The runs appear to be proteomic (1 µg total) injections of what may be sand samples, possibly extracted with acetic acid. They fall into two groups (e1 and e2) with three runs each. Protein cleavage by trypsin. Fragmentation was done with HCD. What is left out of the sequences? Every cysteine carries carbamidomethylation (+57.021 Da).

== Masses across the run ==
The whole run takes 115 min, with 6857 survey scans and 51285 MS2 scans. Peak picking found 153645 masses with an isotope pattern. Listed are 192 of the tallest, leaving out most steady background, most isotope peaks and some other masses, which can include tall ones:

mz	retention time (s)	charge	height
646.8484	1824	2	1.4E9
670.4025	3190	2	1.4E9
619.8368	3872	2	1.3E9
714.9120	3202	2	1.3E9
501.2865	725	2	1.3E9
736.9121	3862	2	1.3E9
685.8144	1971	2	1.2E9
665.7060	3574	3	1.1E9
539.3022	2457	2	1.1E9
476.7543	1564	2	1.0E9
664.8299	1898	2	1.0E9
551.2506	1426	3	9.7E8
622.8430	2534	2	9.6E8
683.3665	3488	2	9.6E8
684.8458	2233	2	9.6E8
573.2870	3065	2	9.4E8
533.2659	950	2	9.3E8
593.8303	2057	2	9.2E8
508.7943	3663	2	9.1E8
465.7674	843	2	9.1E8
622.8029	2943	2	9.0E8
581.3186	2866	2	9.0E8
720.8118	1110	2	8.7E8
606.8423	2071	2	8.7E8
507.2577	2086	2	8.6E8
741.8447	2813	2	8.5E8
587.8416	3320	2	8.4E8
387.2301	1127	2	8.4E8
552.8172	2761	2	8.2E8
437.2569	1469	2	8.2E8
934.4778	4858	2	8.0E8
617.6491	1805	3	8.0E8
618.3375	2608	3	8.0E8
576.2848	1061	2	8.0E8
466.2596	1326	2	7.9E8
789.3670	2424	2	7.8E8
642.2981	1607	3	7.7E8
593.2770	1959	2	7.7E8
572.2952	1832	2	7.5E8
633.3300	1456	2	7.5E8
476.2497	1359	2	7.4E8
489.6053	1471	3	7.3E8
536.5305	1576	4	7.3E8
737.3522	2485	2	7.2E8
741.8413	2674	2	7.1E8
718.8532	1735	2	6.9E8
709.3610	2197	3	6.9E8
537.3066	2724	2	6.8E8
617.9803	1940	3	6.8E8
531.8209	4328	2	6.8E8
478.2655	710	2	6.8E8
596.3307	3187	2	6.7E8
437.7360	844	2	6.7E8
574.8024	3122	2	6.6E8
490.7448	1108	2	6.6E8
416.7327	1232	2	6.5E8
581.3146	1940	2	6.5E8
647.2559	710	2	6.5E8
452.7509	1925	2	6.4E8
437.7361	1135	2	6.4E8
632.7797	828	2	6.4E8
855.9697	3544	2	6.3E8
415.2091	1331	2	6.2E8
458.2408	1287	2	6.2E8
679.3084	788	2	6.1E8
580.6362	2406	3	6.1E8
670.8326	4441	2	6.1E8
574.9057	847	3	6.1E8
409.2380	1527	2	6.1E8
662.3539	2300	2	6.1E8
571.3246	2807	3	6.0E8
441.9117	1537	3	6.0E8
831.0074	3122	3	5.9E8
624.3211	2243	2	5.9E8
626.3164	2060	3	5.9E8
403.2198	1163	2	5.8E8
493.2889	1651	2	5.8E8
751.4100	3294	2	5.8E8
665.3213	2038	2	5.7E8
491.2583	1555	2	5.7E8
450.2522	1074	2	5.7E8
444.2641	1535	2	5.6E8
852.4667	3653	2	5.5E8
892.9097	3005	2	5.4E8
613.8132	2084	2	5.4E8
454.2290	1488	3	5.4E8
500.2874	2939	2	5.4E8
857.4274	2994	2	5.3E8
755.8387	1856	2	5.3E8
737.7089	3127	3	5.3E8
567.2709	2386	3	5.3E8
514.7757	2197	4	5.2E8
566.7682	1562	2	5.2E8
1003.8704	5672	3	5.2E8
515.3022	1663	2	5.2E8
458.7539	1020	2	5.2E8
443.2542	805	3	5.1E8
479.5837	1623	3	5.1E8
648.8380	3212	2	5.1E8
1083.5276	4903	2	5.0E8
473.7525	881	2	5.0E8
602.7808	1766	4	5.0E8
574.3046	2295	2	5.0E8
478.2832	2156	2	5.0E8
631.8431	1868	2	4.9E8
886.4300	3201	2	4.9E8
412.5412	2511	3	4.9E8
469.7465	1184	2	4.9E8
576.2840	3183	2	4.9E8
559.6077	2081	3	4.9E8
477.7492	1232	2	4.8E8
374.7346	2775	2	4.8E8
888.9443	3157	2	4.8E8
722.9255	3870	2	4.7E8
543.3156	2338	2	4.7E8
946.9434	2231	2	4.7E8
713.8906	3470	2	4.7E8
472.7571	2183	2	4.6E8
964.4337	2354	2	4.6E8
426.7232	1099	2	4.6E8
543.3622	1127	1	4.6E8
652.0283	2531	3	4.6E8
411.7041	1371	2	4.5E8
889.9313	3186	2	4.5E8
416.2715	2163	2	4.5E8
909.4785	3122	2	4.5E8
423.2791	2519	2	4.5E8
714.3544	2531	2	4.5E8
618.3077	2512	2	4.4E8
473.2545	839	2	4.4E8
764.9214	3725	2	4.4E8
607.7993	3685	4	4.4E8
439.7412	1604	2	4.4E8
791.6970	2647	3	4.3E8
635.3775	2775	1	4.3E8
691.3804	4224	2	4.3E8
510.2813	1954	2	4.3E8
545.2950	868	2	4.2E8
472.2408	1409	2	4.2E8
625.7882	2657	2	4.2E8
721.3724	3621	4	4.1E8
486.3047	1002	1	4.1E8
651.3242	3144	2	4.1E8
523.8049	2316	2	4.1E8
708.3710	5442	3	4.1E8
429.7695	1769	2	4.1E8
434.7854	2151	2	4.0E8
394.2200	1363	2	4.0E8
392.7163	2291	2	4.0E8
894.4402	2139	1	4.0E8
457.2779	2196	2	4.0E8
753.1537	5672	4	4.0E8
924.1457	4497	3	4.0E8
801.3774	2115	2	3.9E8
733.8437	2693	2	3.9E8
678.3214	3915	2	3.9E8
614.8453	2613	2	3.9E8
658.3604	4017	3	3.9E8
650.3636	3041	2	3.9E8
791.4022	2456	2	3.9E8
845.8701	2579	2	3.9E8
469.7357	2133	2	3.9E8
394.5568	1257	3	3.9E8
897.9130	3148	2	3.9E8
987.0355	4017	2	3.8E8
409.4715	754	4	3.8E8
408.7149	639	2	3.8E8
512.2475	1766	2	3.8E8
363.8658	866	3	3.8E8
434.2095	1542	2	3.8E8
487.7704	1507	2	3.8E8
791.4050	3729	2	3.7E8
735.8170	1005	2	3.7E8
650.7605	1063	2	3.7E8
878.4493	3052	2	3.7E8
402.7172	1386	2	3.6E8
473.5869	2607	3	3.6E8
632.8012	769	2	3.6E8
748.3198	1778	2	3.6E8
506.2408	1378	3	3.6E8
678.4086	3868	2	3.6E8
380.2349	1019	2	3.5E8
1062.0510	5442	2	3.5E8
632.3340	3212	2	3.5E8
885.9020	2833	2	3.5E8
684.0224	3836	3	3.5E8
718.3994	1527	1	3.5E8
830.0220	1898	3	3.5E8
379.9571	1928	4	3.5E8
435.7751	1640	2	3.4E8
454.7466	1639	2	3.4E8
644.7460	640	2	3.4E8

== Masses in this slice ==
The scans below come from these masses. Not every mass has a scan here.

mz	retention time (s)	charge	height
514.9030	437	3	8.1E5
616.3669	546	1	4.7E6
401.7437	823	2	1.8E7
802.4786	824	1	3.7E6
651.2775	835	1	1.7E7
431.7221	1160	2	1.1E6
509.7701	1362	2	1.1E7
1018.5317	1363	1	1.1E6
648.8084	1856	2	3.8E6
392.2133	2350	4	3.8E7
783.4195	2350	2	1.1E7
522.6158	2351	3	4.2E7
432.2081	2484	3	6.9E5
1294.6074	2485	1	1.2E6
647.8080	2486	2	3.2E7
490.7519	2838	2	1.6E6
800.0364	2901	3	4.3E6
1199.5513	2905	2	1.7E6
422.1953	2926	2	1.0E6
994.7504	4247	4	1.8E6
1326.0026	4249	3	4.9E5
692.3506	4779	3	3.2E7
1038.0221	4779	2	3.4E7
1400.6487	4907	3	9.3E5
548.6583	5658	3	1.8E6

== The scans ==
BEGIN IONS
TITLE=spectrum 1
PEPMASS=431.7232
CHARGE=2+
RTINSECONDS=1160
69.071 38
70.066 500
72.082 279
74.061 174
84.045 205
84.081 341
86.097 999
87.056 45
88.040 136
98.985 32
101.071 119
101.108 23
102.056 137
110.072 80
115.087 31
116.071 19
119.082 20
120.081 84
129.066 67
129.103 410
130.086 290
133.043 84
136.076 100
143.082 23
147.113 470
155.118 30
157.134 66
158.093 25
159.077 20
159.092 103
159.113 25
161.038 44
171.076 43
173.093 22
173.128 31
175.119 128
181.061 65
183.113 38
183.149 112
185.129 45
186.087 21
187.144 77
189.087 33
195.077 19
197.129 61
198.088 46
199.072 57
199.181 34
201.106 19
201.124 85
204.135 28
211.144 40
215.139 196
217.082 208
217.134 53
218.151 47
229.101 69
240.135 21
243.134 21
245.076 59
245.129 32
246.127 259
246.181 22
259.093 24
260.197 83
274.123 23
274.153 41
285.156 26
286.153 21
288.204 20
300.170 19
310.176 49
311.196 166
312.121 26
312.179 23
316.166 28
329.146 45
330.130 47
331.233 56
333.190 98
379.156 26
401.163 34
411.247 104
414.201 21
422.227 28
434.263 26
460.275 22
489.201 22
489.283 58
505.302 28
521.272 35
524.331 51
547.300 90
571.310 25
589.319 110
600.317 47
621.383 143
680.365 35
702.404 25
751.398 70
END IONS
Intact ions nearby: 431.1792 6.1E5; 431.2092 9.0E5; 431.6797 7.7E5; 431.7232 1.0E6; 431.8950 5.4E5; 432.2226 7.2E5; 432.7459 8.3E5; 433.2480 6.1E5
Ranked matches:
  CIEEALK, 0.99
Explained peaks: {"147.113": "y1", "260.197": "y2", "331.233": "y3", "460.275": "y4", "589.319": "y5", "702.404": "y6", "274.123": "b2", "129.103": "y1-18", "130.086": "y1-17", "571.310": "y5-18", "133.043": "a1", "246.127": "a2", "312.121": "internal-EEA-18", "330.130": "internal-EEA", "84.045": "E-18 immonium", "84.081": "K-17 immonium", "86.097": "L/I immonium", "101.108": "K immonium", "102.056": "E immonium"}

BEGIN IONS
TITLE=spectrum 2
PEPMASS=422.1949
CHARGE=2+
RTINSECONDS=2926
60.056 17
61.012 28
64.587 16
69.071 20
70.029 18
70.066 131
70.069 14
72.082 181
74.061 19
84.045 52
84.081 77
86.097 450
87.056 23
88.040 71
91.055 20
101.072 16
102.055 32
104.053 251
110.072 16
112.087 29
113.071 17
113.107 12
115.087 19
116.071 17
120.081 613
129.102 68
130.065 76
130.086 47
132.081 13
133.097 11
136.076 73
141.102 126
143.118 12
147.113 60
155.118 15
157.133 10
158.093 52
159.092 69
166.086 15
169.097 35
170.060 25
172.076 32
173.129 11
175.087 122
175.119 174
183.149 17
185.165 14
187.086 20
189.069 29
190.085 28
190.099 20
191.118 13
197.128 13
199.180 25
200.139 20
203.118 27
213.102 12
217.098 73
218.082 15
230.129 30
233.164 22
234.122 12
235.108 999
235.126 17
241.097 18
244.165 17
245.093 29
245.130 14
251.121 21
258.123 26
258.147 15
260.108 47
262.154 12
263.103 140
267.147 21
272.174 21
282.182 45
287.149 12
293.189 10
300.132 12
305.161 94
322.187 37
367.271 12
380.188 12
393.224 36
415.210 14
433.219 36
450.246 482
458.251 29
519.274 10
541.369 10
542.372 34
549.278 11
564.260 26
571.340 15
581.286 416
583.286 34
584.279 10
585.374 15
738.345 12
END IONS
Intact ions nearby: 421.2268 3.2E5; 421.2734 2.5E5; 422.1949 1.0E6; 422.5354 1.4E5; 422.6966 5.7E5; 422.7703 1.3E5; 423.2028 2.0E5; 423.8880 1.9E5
Ranked matches:
  DFMGAFR, 0.99
Explained peaks: {"175.119": "y1", "322.187": "y2", "393.224": "y3", "450.246": "y4", "581.286": "y5", "263.103": "b2", "158.093": "y1-17", "305.161": "y2-17", "433.219": "y4-17", "564.260": "y5-17", "245.093": "b2-18", "88.040": "a1", "235.108": "a2", "189.069": "internal-MG", "260.108": "internal-MGA", "104.053": "M immonium", "112.087": "R-17 immonium", "120.081": "F immonium"}

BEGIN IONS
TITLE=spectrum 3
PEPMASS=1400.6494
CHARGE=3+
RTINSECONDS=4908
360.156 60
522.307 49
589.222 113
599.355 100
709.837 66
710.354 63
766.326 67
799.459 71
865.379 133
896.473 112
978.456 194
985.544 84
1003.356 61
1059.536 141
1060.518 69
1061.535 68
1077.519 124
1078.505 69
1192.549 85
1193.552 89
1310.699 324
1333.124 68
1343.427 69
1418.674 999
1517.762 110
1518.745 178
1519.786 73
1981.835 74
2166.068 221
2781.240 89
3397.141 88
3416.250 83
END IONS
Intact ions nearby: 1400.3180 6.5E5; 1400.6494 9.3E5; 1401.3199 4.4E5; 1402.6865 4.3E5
Ranked matches:
  SDRDDYLIVDSTNSNDGIENTENLVPFDYGSVMLYAR with an M+2 precursor, 0.50
  SDRDDYLIVDSTNSN[+0.9840]DGIENTENLVPFDYGSVMLYAR with an M+1 precursor, 0.10
  SDRDDYLIVDSTNSNDGIEN[+0.9840]TENLVPFDYGSVMLYAR with an M+1 precursor, 0.10
  SDRDDYLIVDSTN[+0.9840]SNDGIENTENLVPFDYGSVMLYAR with an M+1 precursor, 0.10
  anything else, 0.20
The extra dalton could be deamidation or an isotope peak.
Explained peaks (first sequence): {"522.307": "y4", "896.473": "y8", "1059.536": "y9", "1418.674": "y12", "709.837": "y12^2", "1517.762": "y13", "589.222": "b5", "865.379": "b7", "978.456": "b8", "1077.519": "b9", "1192.549": "b10", "360.156": "internal-PFD", "1193.552": "b10 M+1"}

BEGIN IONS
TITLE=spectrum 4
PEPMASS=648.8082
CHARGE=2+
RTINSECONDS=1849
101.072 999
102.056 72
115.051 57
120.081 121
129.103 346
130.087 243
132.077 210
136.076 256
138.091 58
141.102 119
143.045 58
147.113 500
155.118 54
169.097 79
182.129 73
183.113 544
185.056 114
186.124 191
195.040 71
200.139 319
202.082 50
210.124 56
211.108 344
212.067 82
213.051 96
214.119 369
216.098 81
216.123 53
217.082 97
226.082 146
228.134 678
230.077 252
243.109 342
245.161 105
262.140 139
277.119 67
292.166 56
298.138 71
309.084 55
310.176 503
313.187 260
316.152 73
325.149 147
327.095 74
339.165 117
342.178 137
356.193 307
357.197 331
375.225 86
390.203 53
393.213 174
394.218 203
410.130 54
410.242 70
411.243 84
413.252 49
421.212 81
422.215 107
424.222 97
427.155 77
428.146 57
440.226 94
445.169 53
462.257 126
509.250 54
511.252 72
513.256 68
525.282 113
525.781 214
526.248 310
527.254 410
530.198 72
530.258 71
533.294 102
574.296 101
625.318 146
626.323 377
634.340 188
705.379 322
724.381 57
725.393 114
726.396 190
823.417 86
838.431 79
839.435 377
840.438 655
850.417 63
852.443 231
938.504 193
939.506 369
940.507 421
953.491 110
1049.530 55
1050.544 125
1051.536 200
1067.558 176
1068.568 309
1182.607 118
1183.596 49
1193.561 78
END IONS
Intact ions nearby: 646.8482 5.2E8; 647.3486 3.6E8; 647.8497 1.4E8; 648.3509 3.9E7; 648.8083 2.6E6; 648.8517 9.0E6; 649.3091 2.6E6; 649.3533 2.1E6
Ranked matches:
  DNNTFATASLDK, 0.99
Explained peaks: {"147.113": "y1", "262.140": "y2", "375.225": "y3", "462.257": "y4", "533.294": "y5", "634.340": "y6", "705.379": "y7", "852.443": "y8", "953.491": "y9", "230.077": "b2", "445.169": "b4", "129.103": "y1-18", "130.087": "y1-17", "1049.530": "y10-18", "212.067": "b2-18", "213.051": "b2-17", "327.095": "b3-17", "427.155": "b4-18", "428.146": "b4-17", "202.082": "a2", "120.081": "F immonium"}

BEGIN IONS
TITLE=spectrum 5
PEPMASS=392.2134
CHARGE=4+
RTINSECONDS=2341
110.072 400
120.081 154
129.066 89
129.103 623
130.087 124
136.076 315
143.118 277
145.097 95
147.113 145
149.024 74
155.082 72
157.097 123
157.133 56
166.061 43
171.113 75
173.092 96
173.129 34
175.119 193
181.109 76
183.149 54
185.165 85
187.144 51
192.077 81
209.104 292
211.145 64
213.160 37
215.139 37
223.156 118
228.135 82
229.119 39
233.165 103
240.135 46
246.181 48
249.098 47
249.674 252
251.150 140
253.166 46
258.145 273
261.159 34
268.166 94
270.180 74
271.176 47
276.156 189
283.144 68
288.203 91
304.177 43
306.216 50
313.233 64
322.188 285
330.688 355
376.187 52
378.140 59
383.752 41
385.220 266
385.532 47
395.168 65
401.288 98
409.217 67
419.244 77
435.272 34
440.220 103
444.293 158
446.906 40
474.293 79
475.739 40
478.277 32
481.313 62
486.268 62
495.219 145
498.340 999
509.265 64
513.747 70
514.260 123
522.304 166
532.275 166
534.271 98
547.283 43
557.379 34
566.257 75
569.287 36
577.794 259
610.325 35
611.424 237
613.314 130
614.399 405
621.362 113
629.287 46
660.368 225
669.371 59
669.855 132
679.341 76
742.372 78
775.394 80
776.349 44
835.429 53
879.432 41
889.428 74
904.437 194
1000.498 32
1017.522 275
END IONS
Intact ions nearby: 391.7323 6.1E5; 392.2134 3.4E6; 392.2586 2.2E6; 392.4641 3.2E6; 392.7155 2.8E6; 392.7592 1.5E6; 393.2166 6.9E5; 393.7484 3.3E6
Ranked matches:
  AGVLAHLEDIRDEK, 0.99
Explained peaks: {"147.113": "y1", "276.156": "y2", "547.283": "y4", "660.368": "y5", "330.688": "y5^2", "775.394": "y6", "904.437": "y7", "1017.522": "y8", "509.265": "y8^2", "577.794": "y9^2", "385.532": "y9^3", "613.314": "y10^2", "669.855": "y11^2", "446.906": "y11^3", "129.066": "b2", "228.135": "b3", "129.103": "y1-18", "130.087": "y1-17", "258.145": "y2-18", "1000.498": "y8-17", "569.287": "y9-17^2", "270.180": "internal-GVL", "322.188": "internal-LAH", "385.220": "internal-DIR", "435.272": "internal-LAHL", "495.219": "internal-HLED", "514.260": "internal-EDIR", "110.072": "H immonium"}

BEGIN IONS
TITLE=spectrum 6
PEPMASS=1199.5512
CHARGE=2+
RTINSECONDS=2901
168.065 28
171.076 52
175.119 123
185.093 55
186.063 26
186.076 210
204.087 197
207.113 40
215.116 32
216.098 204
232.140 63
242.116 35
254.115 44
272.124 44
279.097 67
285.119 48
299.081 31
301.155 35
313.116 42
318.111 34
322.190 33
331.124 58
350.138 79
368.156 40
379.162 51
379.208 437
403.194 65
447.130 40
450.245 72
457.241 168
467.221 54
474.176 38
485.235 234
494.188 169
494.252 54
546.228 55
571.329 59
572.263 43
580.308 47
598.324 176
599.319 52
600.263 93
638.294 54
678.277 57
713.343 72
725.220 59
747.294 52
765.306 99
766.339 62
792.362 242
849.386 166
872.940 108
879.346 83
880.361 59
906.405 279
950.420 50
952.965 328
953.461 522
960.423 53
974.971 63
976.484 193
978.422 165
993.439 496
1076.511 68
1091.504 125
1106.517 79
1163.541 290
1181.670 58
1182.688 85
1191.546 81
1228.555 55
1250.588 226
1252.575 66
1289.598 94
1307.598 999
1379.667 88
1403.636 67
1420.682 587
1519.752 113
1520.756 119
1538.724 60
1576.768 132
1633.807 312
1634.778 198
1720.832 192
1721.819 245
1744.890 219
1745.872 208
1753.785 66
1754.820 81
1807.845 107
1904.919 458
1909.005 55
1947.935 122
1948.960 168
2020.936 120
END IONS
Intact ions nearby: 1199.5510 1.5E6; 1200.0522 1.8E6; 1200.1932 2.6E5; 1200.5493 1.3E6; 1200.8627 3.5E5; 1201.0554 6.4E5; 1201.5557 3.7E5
Ranked matches:
  SGAYDPSSGGVIGSGISGGPGGSDFGR, 0.99
Explained peaks: {"175.119": "y1", "232.140": "y2", "379.208": "y3", "638.294": "y6", "792.362": "y8", "849.386": "y9", "906.405": "y10", "993.439": "y11", "1106.517": "y12", "1163.541": "y13", "1250.588": "y14", "1307.598": "y15", "1420.682": "y16", "1519.752": "y17", "1576.768": "y18", "1633.807": "y19", "1720.832": "y20", "1807.845": "y21", "1904.919": "y22", "952.965": "y22^2", "216.098": "b3", "379.162": "b4", "494.188": "b5", "678.277": "b7", "765.306": "b8", "879.346": "b10", "978.422": "b11", "1091.504": "b12", "215.116": "y2-17", "1289.598": "y15-18", "1403.636": "y16-17", "747.294": "b8-18", "960.423": "b11-18", "950.420": "a11", "185.093": "internal-PS", "254.115": "internal-PSS-18", "272.124": "internal-PSS", "279.097": "internal-YD", "485.235": "internal-PSSGGV", "953.461": "y22^2 M+1", "1520.756": "y17 M+1"}

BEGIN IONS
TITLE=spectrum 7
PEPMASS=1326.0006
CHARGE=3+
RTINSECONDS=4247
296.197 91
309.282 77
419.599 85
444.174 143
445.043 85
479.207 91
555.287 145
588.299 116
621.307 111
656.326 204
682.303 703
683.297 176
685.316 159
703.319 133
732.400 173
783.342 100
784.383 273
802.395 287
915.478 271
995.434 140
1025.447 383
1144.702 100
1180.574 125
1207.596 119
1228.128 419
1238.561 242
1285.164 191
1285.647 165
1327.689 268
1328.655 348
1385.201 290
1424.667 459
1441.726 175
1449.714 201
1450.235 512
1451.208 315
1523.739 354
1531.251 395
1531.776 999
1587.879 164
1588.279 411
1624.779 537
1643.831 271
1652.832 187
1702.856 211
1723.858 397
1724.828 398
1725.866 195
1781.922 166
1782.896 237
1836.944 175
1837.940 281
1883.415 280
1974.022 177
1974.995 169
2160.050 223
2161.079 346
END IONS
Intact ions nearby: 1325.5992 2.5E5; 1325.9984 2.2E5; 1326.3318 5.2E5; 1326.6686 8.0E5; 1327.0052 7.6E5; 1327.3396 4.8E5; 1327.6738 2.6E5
Ranked matches:
  IVDSGTTQLYEISNPVVGEHLVTVVSNVQNTPCSYR, 0.99
Explained peaks: {"682.303": "y5", "783.342": "y6", "1025.447": "y8", "1238.561": "y10", "1424.667": "y12", "1523.739": "y13", "1624.779": "y14", "1723.858": "y15", "1836.944": "y16", "1974.022": "y17", "2160.050": "y19", "1228.128": "y22^2", "1285.164": "y23^2", "1328.655": "y24^2", "1385.201": "y25^2", "1449.714": "y26^2", "1531.251": "y27^2", "802.395": "b8", "915.478": "b9", "1207.596": "b11", "555.287": "b6-18", "656.326": "b7-18", "784.383": "b8-18", "1531.776": "b29-17^2", "296.197": "internal-PVV", "1837.940": "y16 M+1"}

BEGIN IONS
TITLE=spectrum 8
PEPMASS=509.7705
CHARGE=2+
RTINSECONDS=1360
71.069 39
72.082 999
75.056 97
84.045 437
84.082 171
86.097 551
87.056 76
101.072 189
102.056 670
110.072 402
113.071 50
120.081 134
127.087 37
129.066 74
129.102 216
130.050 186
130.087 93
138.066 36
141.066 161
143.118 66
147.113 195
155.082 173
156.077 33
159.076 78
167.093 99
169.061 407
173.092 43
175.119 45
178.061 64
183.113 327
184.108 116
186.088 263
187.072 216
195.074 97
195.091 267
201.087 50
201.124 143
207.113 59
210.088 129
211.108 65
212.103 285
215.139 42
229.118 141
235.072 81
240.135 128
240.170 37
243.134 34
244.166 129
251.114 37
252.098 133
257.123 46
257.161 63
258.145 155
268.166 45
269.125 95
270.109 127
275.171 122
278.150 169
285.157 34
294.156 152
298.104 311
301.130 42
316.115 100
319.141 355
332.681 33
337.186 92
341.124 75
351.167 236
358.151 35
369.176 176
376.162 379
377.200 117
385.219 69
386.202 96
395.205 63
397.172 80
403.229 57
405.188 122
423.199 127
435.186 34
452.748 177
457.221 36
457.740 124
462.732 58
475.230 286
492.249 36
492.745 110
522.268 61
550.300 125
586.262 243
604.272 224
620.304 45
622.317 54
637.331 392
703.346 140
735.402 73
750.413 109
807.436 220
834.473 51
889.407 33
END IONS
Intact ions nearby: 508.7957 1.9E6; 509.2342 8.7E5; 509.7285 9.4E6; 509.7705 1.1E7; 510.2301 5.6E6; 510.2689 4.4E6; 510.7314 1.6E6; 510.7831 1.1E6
Ranked matches:
  NPGISFQQK, 0.99
Explained peaks: {"147.113": "y1", "275.171": "y2", "403.229": "y3", "550.300": "y4", "637.331": "y5", "750.413": "y6", "807.436": "y7", "452.748": "y8^2", "212.103": "b2", "269.125": "b3", "129.102": "y1-18", "130.087": "y1-17", "257.161": "y2-18", "258.145": "y2-17", "385.219": "y3-18", "386.202": "y3-17", "620.304": "y5-17", "195.074": "b2-17", "251.114": "b3-18", "252.098": "b3-17", "87.056": "a1", "184.108": "a2", "268.166": "internal-PGI", "84.045": "Q-17 immonium", "84.082": "K-17 immonium", "86.097": "L/I immonium", "101.072": "Q immonium", "120.081": "F immonium"}
Probable co-eluting peptide: EGEVEVGHY [z=2] - b2 187.072, b3 316.115, y2 319.141, y3 376.162, y4 475.230, y5 604.272, y6 703.346, y8 889.407

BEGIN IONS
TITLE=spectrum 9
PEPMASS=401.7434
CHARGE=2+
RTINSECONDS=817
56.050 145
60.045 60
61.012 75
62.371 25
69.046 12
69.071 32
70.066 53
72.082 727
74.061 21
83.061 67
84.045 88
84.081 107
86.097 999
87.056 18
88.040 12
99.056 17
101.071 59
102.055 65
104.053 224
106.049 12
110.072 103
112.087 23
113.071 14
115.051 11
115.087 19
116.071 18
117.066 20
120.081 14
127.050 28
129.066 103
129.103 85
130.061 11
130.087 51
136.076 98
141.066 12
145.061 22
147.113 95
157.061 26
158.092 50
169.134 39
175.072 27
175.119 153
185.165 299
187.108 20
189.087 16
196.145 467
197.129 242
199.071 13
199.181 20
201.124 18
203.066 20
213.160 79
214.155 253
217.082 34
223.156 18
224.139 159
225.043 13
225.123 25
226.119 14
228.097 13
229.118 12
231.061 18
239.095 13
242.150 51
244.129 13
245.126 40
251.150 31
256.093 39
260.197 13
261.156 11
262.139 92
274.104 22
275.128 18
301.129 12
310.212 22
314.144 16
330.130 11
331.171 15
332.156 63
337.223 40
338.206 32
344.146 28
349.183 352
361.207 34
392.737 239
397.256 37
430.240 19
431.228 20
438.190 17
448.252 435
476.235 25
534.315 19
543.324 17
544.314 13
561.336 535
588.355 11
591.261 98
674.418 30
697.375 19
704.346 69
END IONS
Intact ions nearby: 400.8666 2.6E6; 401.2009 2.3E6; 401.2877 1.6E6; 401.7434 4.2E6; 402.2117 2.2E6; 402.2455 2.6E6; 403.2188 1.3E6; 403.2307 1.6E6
Ranked matches:
  QIIVSSR, 0.99
Explained peaks: {"175.119": "y1", "349.183": "y3", "448.252": "y4", "561.336": "y5", "674.418": "y6", "242.150": "b2", "158.092": "y1-17", "245.126": "y2-17", "331.171": "y3-18", "332.156": "y3-17", "430.240": "y4-18", "431.228": "y4-17", "543.324": "y5-18", "544.314": "y5-17", "224.139": "b2-18", "225.123": "b2-17", "337.223": "b3-18", "338.206": "b3-17", "101.071": "a1", "214.155": "a2", "392.737": "precursor-18^2", "157.061": "internal-SS-18", "175.072": "internal-SS", "185.165": "internal-IV-28", "187.108": "internal-VS", "213.160": "internal-IV", "60.045": "S immonium", "72.082": "V immonium", "84.045": "Q-17 immonium", "86.097": "L/I immonium", "112.087": "R-17 immonium"}

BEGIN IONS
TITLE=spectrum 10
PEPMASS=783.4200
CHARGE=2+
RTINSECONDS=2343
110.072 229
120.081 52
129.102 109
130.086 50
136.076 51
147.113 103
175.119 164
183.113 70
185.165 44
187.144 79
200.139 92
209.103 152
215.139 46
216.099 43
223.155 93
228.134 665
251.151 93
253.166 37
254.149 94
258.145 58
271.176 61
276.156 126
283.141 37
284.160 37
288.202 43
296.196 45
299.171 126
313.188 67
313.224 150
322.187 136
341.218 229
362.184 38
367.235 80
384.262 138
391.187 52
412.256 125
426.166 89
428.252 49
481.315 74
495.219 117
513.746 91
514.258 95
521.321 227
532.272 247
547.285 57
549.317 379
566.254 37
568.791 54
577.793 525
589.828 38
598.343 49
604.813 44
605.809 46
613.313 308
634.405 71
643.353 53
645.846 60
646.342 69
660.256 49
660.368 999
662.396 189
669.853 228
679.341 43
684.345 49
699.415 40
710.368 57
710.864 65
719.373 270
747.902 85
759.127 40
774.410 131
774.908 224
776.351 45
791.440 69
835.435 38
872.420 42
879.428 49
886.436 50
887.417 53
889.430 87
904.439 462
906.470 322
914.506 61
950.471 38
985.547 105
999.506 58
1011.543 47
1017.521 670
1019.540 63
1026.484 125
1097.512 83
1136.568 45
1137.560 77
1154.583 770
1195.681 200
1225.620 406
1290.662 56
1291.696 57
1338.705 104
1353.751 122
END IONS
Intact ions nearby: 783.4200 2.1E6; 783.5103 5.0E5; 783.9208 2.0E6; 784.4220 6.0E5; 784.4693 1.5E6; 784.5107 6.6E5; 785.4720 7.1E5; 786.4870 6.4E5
The same neutral mass as scan 5, in a different charge state and at about the same time. The peaks in common include scan 5's y2, y4, y5, y7, y8, y9^2, y10^2 and y11^2.
Ranked matches:
  AGVLAHLEDIRDEK, 0.99
Explained peaks: {"147.113": "y1", "276.156": "y2", "391.187": "y3", "547.285": "y4", "660.368": "y5", "904.439": "y7", "1017.521": "y8", "1154.583": "y9", "577.793": "y9^2", "1225.620": "y10", "613.313": "y10^2", "1338.705": "y11", "669.853": "y11^2", "747.902": "y13^2", "228.134": "b3", "341.218": "b4", "412.256": "b5", "549.317": "b6", "662.396": "b7", "791.440": "b8", "906.470": "b9", "645.846": "b12^2", "710.368": "b13^2", "129.102": "y1-18", "130.086": "y1-17", "258.145": "y2-18", "886.436": "y7-18", "887.417": "y7-17", "999.506": "y8-18", "1136.568": "y9-18", "1137.560": "y9-17", "568.791": "y9-18^2", "200.139": "a3", "313.224": "a4", "384.262": "a5", "521.321": "a6", "634.405": "a7", "774.410": "precursor-18^2", "774.908": "precursor-17^2", "209.103": "internal-AH", "223.155": "internal-HL-28", "251.151": "internal-HL", "322.187": "internal-LAH", "495.219": "internal-HLED", "110.072": "H immonium", "646.342": "b12^2 M+1", "710.864": "b13^2 M+1"}

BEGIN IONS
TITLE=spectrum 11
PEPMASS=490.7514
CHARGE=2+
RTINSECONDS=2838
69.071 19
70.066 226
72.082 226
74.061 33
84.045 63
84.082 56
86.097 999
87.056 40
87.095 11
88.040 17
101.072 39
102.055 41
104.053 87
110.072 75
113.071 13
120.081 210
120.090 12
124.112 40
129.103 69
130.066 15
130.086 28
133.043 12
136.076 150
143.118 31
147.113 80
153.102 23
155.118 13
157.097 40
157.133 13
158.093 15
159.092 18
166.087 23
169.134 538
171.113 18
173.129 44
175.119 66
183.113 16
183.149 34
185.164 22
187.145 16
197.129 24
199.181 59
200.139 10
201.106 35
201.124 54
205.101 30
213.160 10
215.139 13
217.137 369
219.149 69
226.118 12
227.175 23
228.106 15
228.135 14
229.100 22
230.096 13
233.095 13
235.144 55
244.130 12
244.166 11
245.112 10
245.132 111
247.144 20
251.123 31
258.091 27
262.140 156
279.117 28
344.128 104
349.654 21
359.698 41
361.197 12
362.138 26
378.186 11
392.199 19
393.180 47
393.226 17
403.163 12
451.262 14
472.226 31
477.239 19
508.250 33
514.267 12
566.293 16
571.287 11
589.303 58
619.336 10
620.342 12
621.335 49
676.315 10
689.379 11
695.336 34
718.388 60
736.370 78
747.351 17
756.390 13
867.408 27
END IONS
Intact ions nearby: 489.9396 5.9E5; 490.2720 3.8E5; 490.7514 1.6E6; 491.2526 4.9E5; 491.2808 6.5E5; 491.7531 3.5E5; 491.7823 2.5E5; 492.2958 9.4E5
Ranked matches:
  LMFVPMDK, 0.99
Explained peaks: {"147.113": "y1", "262.140": "y2", "393.180": "y3", "589.303": "y5", "736.370": "y6", "867.408": "y7", "245.132": "b2", "392.199": "b3", "129.103": "y1-18", "130.086": "y1-17", "244.130": "y2-18", "245.112": "y2-17", "472.226": "y4-18", "571.287": "y5-18", "217.137": "a2", "169.134": "internal-VP-28", "197.129": "internal-VP", "201.106": "internal-PM-28", "219.149": "internal-FV-28", "229.100": "internal-PM", "247.144": "internal-FV", "251.123": "internal-MF-28", "279.117": "internal-MF", "344.128": "internal-PMD", "378.186": "internal-MFV", "70.066": "P immonium", "72.082": "V immonium", "84.082": "K-17 immonium", "86.097": "L/I immonium", "88.040": "D immonium", "104.053": "M immonium", "120.081": "F immonium"}

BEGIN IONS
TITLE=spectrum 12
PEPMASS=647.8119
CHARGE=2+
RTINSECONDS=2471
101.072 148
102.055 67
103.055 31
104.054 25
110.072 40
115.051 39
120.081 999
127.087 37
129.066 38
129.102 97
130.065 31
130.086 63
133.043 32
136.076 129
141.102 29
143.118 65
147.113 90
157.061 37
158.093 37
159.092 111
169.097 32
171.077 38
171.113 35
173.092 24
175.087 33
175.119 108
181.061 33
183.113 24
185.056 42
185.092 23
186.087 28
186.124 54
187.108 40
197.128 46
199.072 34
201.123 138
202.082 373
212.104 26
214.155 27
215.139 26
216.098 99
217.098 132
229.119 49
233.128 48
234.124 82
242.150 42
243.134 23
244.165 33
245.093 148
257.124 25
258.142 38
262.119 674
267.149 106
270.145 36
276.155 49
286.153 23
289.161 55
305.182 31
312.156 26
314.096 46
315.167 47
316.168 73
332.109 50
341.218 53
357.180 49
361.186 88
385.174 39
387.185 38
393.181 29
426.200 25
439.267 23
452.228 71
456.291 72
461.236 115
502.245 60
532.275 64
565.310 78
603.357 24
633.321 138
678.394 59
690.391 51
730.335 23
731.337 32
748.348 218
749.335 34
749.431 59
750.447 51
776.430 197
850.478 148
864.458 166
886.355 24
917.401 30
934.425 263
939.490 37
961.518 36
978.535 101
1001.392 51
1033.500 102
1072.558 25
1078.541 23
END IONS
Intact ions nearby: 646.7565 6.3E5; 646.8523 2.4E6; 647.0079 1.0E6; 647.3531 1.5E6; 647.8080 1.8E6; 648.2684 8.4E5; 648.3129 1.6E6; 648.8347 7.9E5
Ranked matches:
  FNVWDTAGQEK, 0.90
Explained peaks: {"147.113": "y1", "276.155": "y2", "461.236": "y4", "532.275": "y5", "633.321": "y6", "748.348": "y7", "934.425": "y8", "1033.500": "y9", "262.119": "b2", "361.186": "b3", "129.102": "y1-18", "130.086": "y1-17", "258.142": "y2-18", "387.185": "y3-17", "730.335": "y7-18", "917.401": "y8-17", "245.093": "b2-17", "234.124": "a2", "129.066": "internal-AG", "158.093": "internal-GQ-28", "173.092": "internal-TA", "186.087": "internal-GQ", "257.124": "internal-AGQ", "286.153": "internal-VW", "101.072": "Q immonium", "102.055": "E immonium", "120.081": "F immonium", "159.092": "W immonium"}
Probable co-eluting peptide: SNIQTAILYGGR [z=2] - y1 175.119, b2 202.082, y3 289.161, b3 315.167, y4 452.228, y5 565.310, y6 678.394, y7 749.431, y8 850.478, y9 978.535

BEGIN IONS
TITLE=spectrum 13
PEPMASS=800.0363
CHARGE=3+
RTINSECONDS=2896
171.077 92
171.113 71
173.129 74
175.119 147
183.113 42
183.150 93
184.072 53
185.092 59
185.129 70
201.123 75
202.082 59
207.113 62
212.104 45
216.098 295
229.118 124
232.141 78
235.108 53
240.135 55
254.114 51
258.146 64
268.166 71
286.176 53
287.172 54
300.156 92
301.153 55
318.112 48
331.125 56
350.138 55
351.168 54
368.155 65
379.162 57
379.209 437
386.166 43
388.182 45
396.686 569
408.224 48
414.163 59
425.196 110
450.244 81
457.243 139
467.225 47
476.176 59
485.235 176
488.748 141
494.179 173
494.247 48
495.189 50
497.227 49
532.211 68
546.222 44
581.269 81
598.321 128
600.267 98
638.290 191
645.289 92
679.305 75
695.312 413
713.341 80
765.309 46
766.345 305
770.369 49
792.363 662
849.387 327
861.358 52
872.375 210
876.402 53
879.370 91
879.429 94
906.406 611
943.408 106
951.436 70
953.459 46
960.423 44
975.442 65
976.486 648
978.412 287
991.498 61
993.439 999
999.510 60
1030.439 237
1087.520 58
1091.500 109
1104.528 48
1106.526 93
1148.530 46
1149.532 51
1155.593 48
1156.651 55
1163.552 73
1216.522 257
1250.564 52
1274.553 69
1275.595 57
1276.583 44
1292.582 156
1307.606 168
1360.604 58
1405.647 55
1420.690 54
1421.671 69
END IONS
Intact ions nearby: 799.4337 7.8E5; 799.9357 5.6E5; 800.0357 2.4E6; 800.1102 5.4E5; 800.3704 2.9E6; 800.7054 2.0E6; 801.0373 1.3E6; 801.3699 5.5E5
Same neutral mass as scan 6, in a different charge state and at about the same time. Recurring here: that scan's y9, y10, y11, y12, y13, y14, y15 and y16.
Ranked matches:
  SGAYDPSSGGVIGSGISGGPGGSDFGR, 0.99
Explained peaks: {"175.119": "y1", "232.141": "y2", "379.209": "y3", "581.269": "y5", "638.290": "y6", "695.312": "y7", "792.363": "y8", "396.686": "y8^2", "849.387": "y9", "425.196": "y9^2", "906.406": "y10", "993.439": "y11", "497.227": "y11^2", "1106.526": "y12", "1163.552": "y13", "1250.564": "y14", "1307.606": "y15", "1420.690": "y16", "216.098": "b3", "379.162": "b4", "765.309": "b8", "978.412": "b11", "1091.500": "b12", "1148.530": "b13", "1292.582": "b15", "1405.647": "b16", "975.442": "y11-18", "645.289": "y15-18^2", "476.176": "b5-18", "1274.553": "b15-18", "351.168": "a4", "171.113": "internal-IG", "173.129": "internal-IS-28", "183.113": "internal-IS-18", "184.072": "internal-SGG-18", "185.092": "internal-PS", "201.123": "internal-IS", "202.082": "internal-SGG", "207.113": "internal-AY-28", "212.104": "internal-GGP", "235.108": "internal-AY", "240.135": "internal-IGS-18", "258.146": "internal-IGS", "301.153": "internal-SGGV", "350.138": "internal-AYD", "386.166": "internal-PSSGG", "414.163": "internal-PGGSD", "485.235": "internal-PSSGGV", "1149.532": "b13 M+1"}

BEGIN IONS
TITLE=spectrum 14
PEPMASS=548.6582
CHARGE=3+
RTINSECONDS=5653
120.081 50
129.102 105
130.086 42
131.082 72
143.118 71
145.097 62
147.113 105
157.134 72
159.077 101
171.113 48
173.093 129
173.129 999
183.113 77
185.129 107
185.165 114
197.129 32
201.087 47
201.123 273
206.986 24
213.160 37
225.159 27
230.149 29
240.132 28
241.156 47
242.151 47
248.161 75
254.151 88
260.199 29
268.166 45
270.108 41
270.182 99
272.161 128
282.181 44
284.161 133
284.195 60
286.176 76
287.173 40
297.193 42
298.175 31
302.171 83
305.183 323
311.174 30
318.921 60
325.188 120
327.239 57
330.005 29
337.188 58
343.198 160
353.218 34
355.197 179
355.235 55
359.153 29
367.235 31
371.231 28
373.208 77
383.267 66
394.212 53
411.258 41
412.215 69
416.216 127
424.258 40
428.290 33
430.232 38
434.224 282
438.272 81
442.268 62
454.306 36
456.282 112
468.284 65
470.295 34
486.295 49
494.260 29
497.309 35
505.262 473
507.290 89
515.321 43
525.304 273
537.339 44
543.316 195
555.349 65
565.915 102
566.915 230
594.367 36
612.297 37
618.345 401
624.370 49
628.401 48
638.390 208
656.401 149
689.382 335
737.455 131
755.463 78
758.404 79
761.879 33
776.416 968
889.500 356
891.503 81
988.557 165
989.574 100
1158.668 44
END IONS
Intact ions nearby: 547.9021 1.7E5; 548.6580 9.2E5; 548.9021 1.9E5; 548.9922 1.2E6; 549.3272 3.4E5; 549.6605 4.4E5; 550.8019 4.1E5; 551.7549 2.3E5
Ranked matches:
  SLTALGIVISALAEGTK, 0.99
Explained peaks: {"147.113": "y1", "248.161": "y2", "305.183": "y3", "434.224": "y4", "505.262": "y5", "618.345": "y6", "689.382": "y7", "776.416": "y8", "889.500": "y9", "988.557": "y10", "1158.668": "y12", "201.123": "b2", "302.171": "b3", "373.208": "b4", "486.295": "b5", "543.316": "b6", "656.401": "b7", "755.463": "b8", "129.102": "y1-18", "130.086": "y1-17", "230.149": "y2-18", "287.173": "y3-18", "416.216": "y4-18", "758.404": "y8-18", "183.113": "b2-18", "284.161": "b3-18", "355.197": "b4-18", "468.284": "b5-18", "525.304": "b6-18", "638.390": "b7-18", "737.455": "b8-18", "173.129": "a2", "515.321": "a6", "628.401": "a7", "131.082": "internal-SA-28", "143.118": "internal-LG-28", "145.097": "internal-TA-28", "157.134": "internal-AL-28", "159.077": "internal-SA", "171.113": "internal-LG", "173.093": "internal-TA", "185.129": "internal-AL", "185.165": "internal-IV-28", "201.087": "internal-AE", "213.160": "internal-IV", "242.151": "internal-ALG", "254.151": "internal-ISA-18", "268.166": "internal-LTA-18", "270.182": "internal-GIV", "272.161": "internal-ISA", "284.195": "internal-LGI", "286.176": "internal-LTA", "343.198": "internal-TALG", "355.235": "internal-ALGI", "359.153": "internal-AEGT", "371.231": "internal-VISA", "383.267": "internal-LGIV"}

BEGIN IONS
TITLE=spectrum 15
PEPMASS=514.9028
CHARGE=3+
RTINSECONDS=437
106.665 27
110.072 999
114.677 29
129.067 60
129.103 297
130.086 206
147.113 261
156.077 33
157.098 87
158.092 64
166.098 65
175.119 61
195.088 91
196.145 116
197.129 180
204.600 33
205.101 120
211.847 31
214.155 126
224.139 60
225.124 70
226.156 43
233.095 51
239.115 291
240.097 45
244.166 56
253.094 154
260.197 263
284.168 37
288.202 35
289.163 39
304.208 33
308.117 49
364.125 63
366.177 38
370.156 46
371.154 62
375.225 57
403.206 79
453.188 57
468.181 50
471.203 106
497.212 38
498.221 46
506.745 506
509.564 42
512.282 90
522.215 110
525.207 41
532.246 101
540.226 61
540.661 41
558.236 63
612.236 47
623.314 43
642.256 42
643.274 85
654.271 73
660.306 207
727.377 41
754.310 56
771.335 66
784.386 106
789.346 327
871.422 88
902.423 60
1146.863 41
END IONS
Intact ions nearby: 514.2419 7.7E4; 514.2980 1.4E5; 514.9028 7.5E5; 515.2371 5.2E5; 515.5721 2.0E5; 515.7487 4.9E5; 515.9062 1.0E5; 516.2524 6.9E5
Ranked matches:
  HTMTSNSGSQHDLK, 0.99
Explained peaks: {"147.113": "y1", "260.197": "y2", "375.225": "y3", "512.282": "y4", "727.377": "y6", "784.386": "y7", "871.422": "y8", "239.115": "b2", "370.156": "b3", "471.203": "b4", "558.236": "b5", "642.256": "b12^2", "129.103": "y1-18", "130.086": "y1-17", "623.314": "y5-17", "453.188": "b4-18", "540.226": "b5-18", "654.271": "b6-18", "371.154": "b7-18^2", "205.101": "internal-TM-28", "233.095": "internal-TM", "253.094": "internal-HD", "366.177": "internal-HDL", "468.181": "internal-SQHD", "110.072": "H immonium"}

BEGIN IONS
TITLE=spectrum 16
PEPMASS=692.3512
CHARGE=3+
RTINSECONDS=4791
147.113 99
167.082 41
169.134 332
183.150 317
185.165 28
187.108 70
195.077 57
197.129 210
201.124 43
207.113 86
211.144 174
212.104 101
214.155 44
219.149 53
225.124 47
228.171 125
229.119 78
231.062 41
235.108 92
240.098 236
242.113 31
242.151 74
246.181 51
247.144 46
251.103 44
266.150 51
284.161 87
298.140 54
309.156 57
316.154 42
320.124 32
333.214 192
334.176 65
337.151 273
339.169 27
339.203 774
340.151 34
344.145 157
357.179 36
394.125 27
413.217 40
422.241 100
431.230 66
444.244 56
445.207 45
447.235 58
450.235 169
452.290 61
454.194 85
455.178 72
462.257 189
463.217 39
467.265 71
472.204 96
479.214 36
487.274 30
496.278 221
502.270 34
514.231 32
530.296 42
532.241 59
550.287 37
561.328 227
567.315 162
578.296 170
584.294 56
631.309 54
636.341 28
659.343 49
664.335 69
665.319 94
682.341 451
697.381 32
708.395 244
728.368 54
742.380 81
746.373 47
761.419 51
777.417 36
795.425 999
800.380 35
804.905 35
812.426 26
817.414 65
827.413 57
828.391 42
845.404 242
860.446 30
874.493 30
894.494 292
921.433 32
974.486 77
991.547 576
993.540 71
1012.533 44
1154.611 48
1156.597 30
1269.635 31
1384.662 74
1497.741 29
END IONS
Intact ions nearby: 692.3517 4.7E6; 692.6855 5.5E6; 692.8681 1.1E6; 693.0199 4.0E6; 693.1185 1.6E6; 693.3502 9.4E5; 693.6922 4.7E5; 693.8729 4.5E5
Ranked matches:
  [-17.0265]-QQPLQLDDYPVSFVESVK, 0.99
Explained peaks: {"147.113": "y1", "246.181": "y2", "333.214": "y3", "462.257": "y4", "561.328": "y5", "708.395": "y6", "795.425": "y7", "894.494": "y8", "991.547": "y9", "496.278": "y9^2", "1154.611": "y10", "1269.635": "y11", "1384.662": "y12", "1497.741": "y13", "240.098": "b2", "337.151": "b3", "450.235": "b4", "578.296": "b5", "921.433": "b8", "228.171": "y2-18", "444.244": "y4-18", "777.417": "y7-18", "487.274": "y9-18^2", "320.124": "b3-17", "212.104": "a2", "309.156": "a3", "422.241": "a4", "183.150": "internal-PL-28", "187.108": "internal-VS", "201.124": "internal-LD-28", "207.113": "internal-SF-28", "211.144": "internal-PL", "214.155": "internal-LQ-28", "219.149": "internal-FV-28", "229.119": "internal-LD", "231.062": "internal-DD", "235.108": "internal-SF", "242.151": "internal-LQ", "247.144": "internal-FV", "266.150": "internal-PVS-18", "284.161": "internal-PVS", "334.176": "internal-VSF", "339.203": "internal-QPL", "344.145": "internal-LDD", "357.179": "internal-QLD", "394.125": "internal-DDY", "431.230": "internal-PVSF", "452.290": "internal-PLQL", "463.217": "internal-SFVE", "467.265": "internal-QPLQ", "472.204": "internal-QLDD", "530.296": "internal-PVSFV", "567.315": "internal-PLQLD", "659.343": "internal-PVSFVE", "682.341": "internal-PLQLDD"}
Probable co-eluting peptide: VPLSSITHFTIDGDVLVNYIHWGGK [z=4] - b2 197.129, y4 447.235, y5 584.294, y6 697.381, y7 860.446, y8 974.486

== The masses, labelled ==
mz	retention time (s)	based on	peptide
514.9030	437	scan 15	HTMTSNSGSQHDLK
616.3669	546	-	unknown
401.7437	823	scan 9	QIIVSSR
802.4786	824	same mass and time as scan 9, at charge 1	QIIVSSR
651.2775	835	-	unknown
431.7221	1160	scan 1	CIEEALK
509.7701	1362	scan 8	NPGISFQQK
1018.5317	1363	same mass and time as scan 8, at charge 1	NPGISFQQK
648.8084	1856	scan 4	DNNTFATASLDK
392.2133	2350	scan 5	AGVLAHLEDIRDEK
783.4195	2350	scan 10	AGVLAHLEDIRDEK
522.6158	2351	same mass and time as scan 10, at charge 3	AGVLAHLEDIRDEK
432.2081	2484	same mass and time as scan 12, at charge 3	FNVWDTAGQEK
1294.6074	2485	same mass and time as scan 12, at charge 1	FNVWDTAGQEK
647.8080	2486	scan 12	FNVWDTAGQEK
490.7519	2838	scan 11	LMFVPMDK
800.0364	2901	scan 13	SGAYDPSSGGVIGSGISGGPGGSDFGR
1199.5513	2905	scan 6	SGAYDPSSGGVIGSGISGGPGGSDFGR
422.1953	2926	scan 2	DFMGAFR
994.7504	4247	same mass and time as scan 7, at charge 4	IVDSGTTQLYEISNPVVGEHLVTVVSNVQNTPCSYR
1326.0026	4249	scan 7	IVDSGTTQLYEISNPVVGEHLVTVVSNVQNTPCSYR
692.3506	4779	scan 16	[-17.0265]-QQPLQLDDYPVSFVESVK
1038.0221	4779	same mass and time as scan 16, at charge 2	[-17.0265]-QQPLQLDDYPVSFVESVK
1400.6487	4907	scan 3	SDRDDYLIVDSTNSNDGIENTENLVPFDYGSVMLYAR with an M+2 precursor (only a guess)
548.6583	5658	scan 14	SLTALGIVISALAEGTK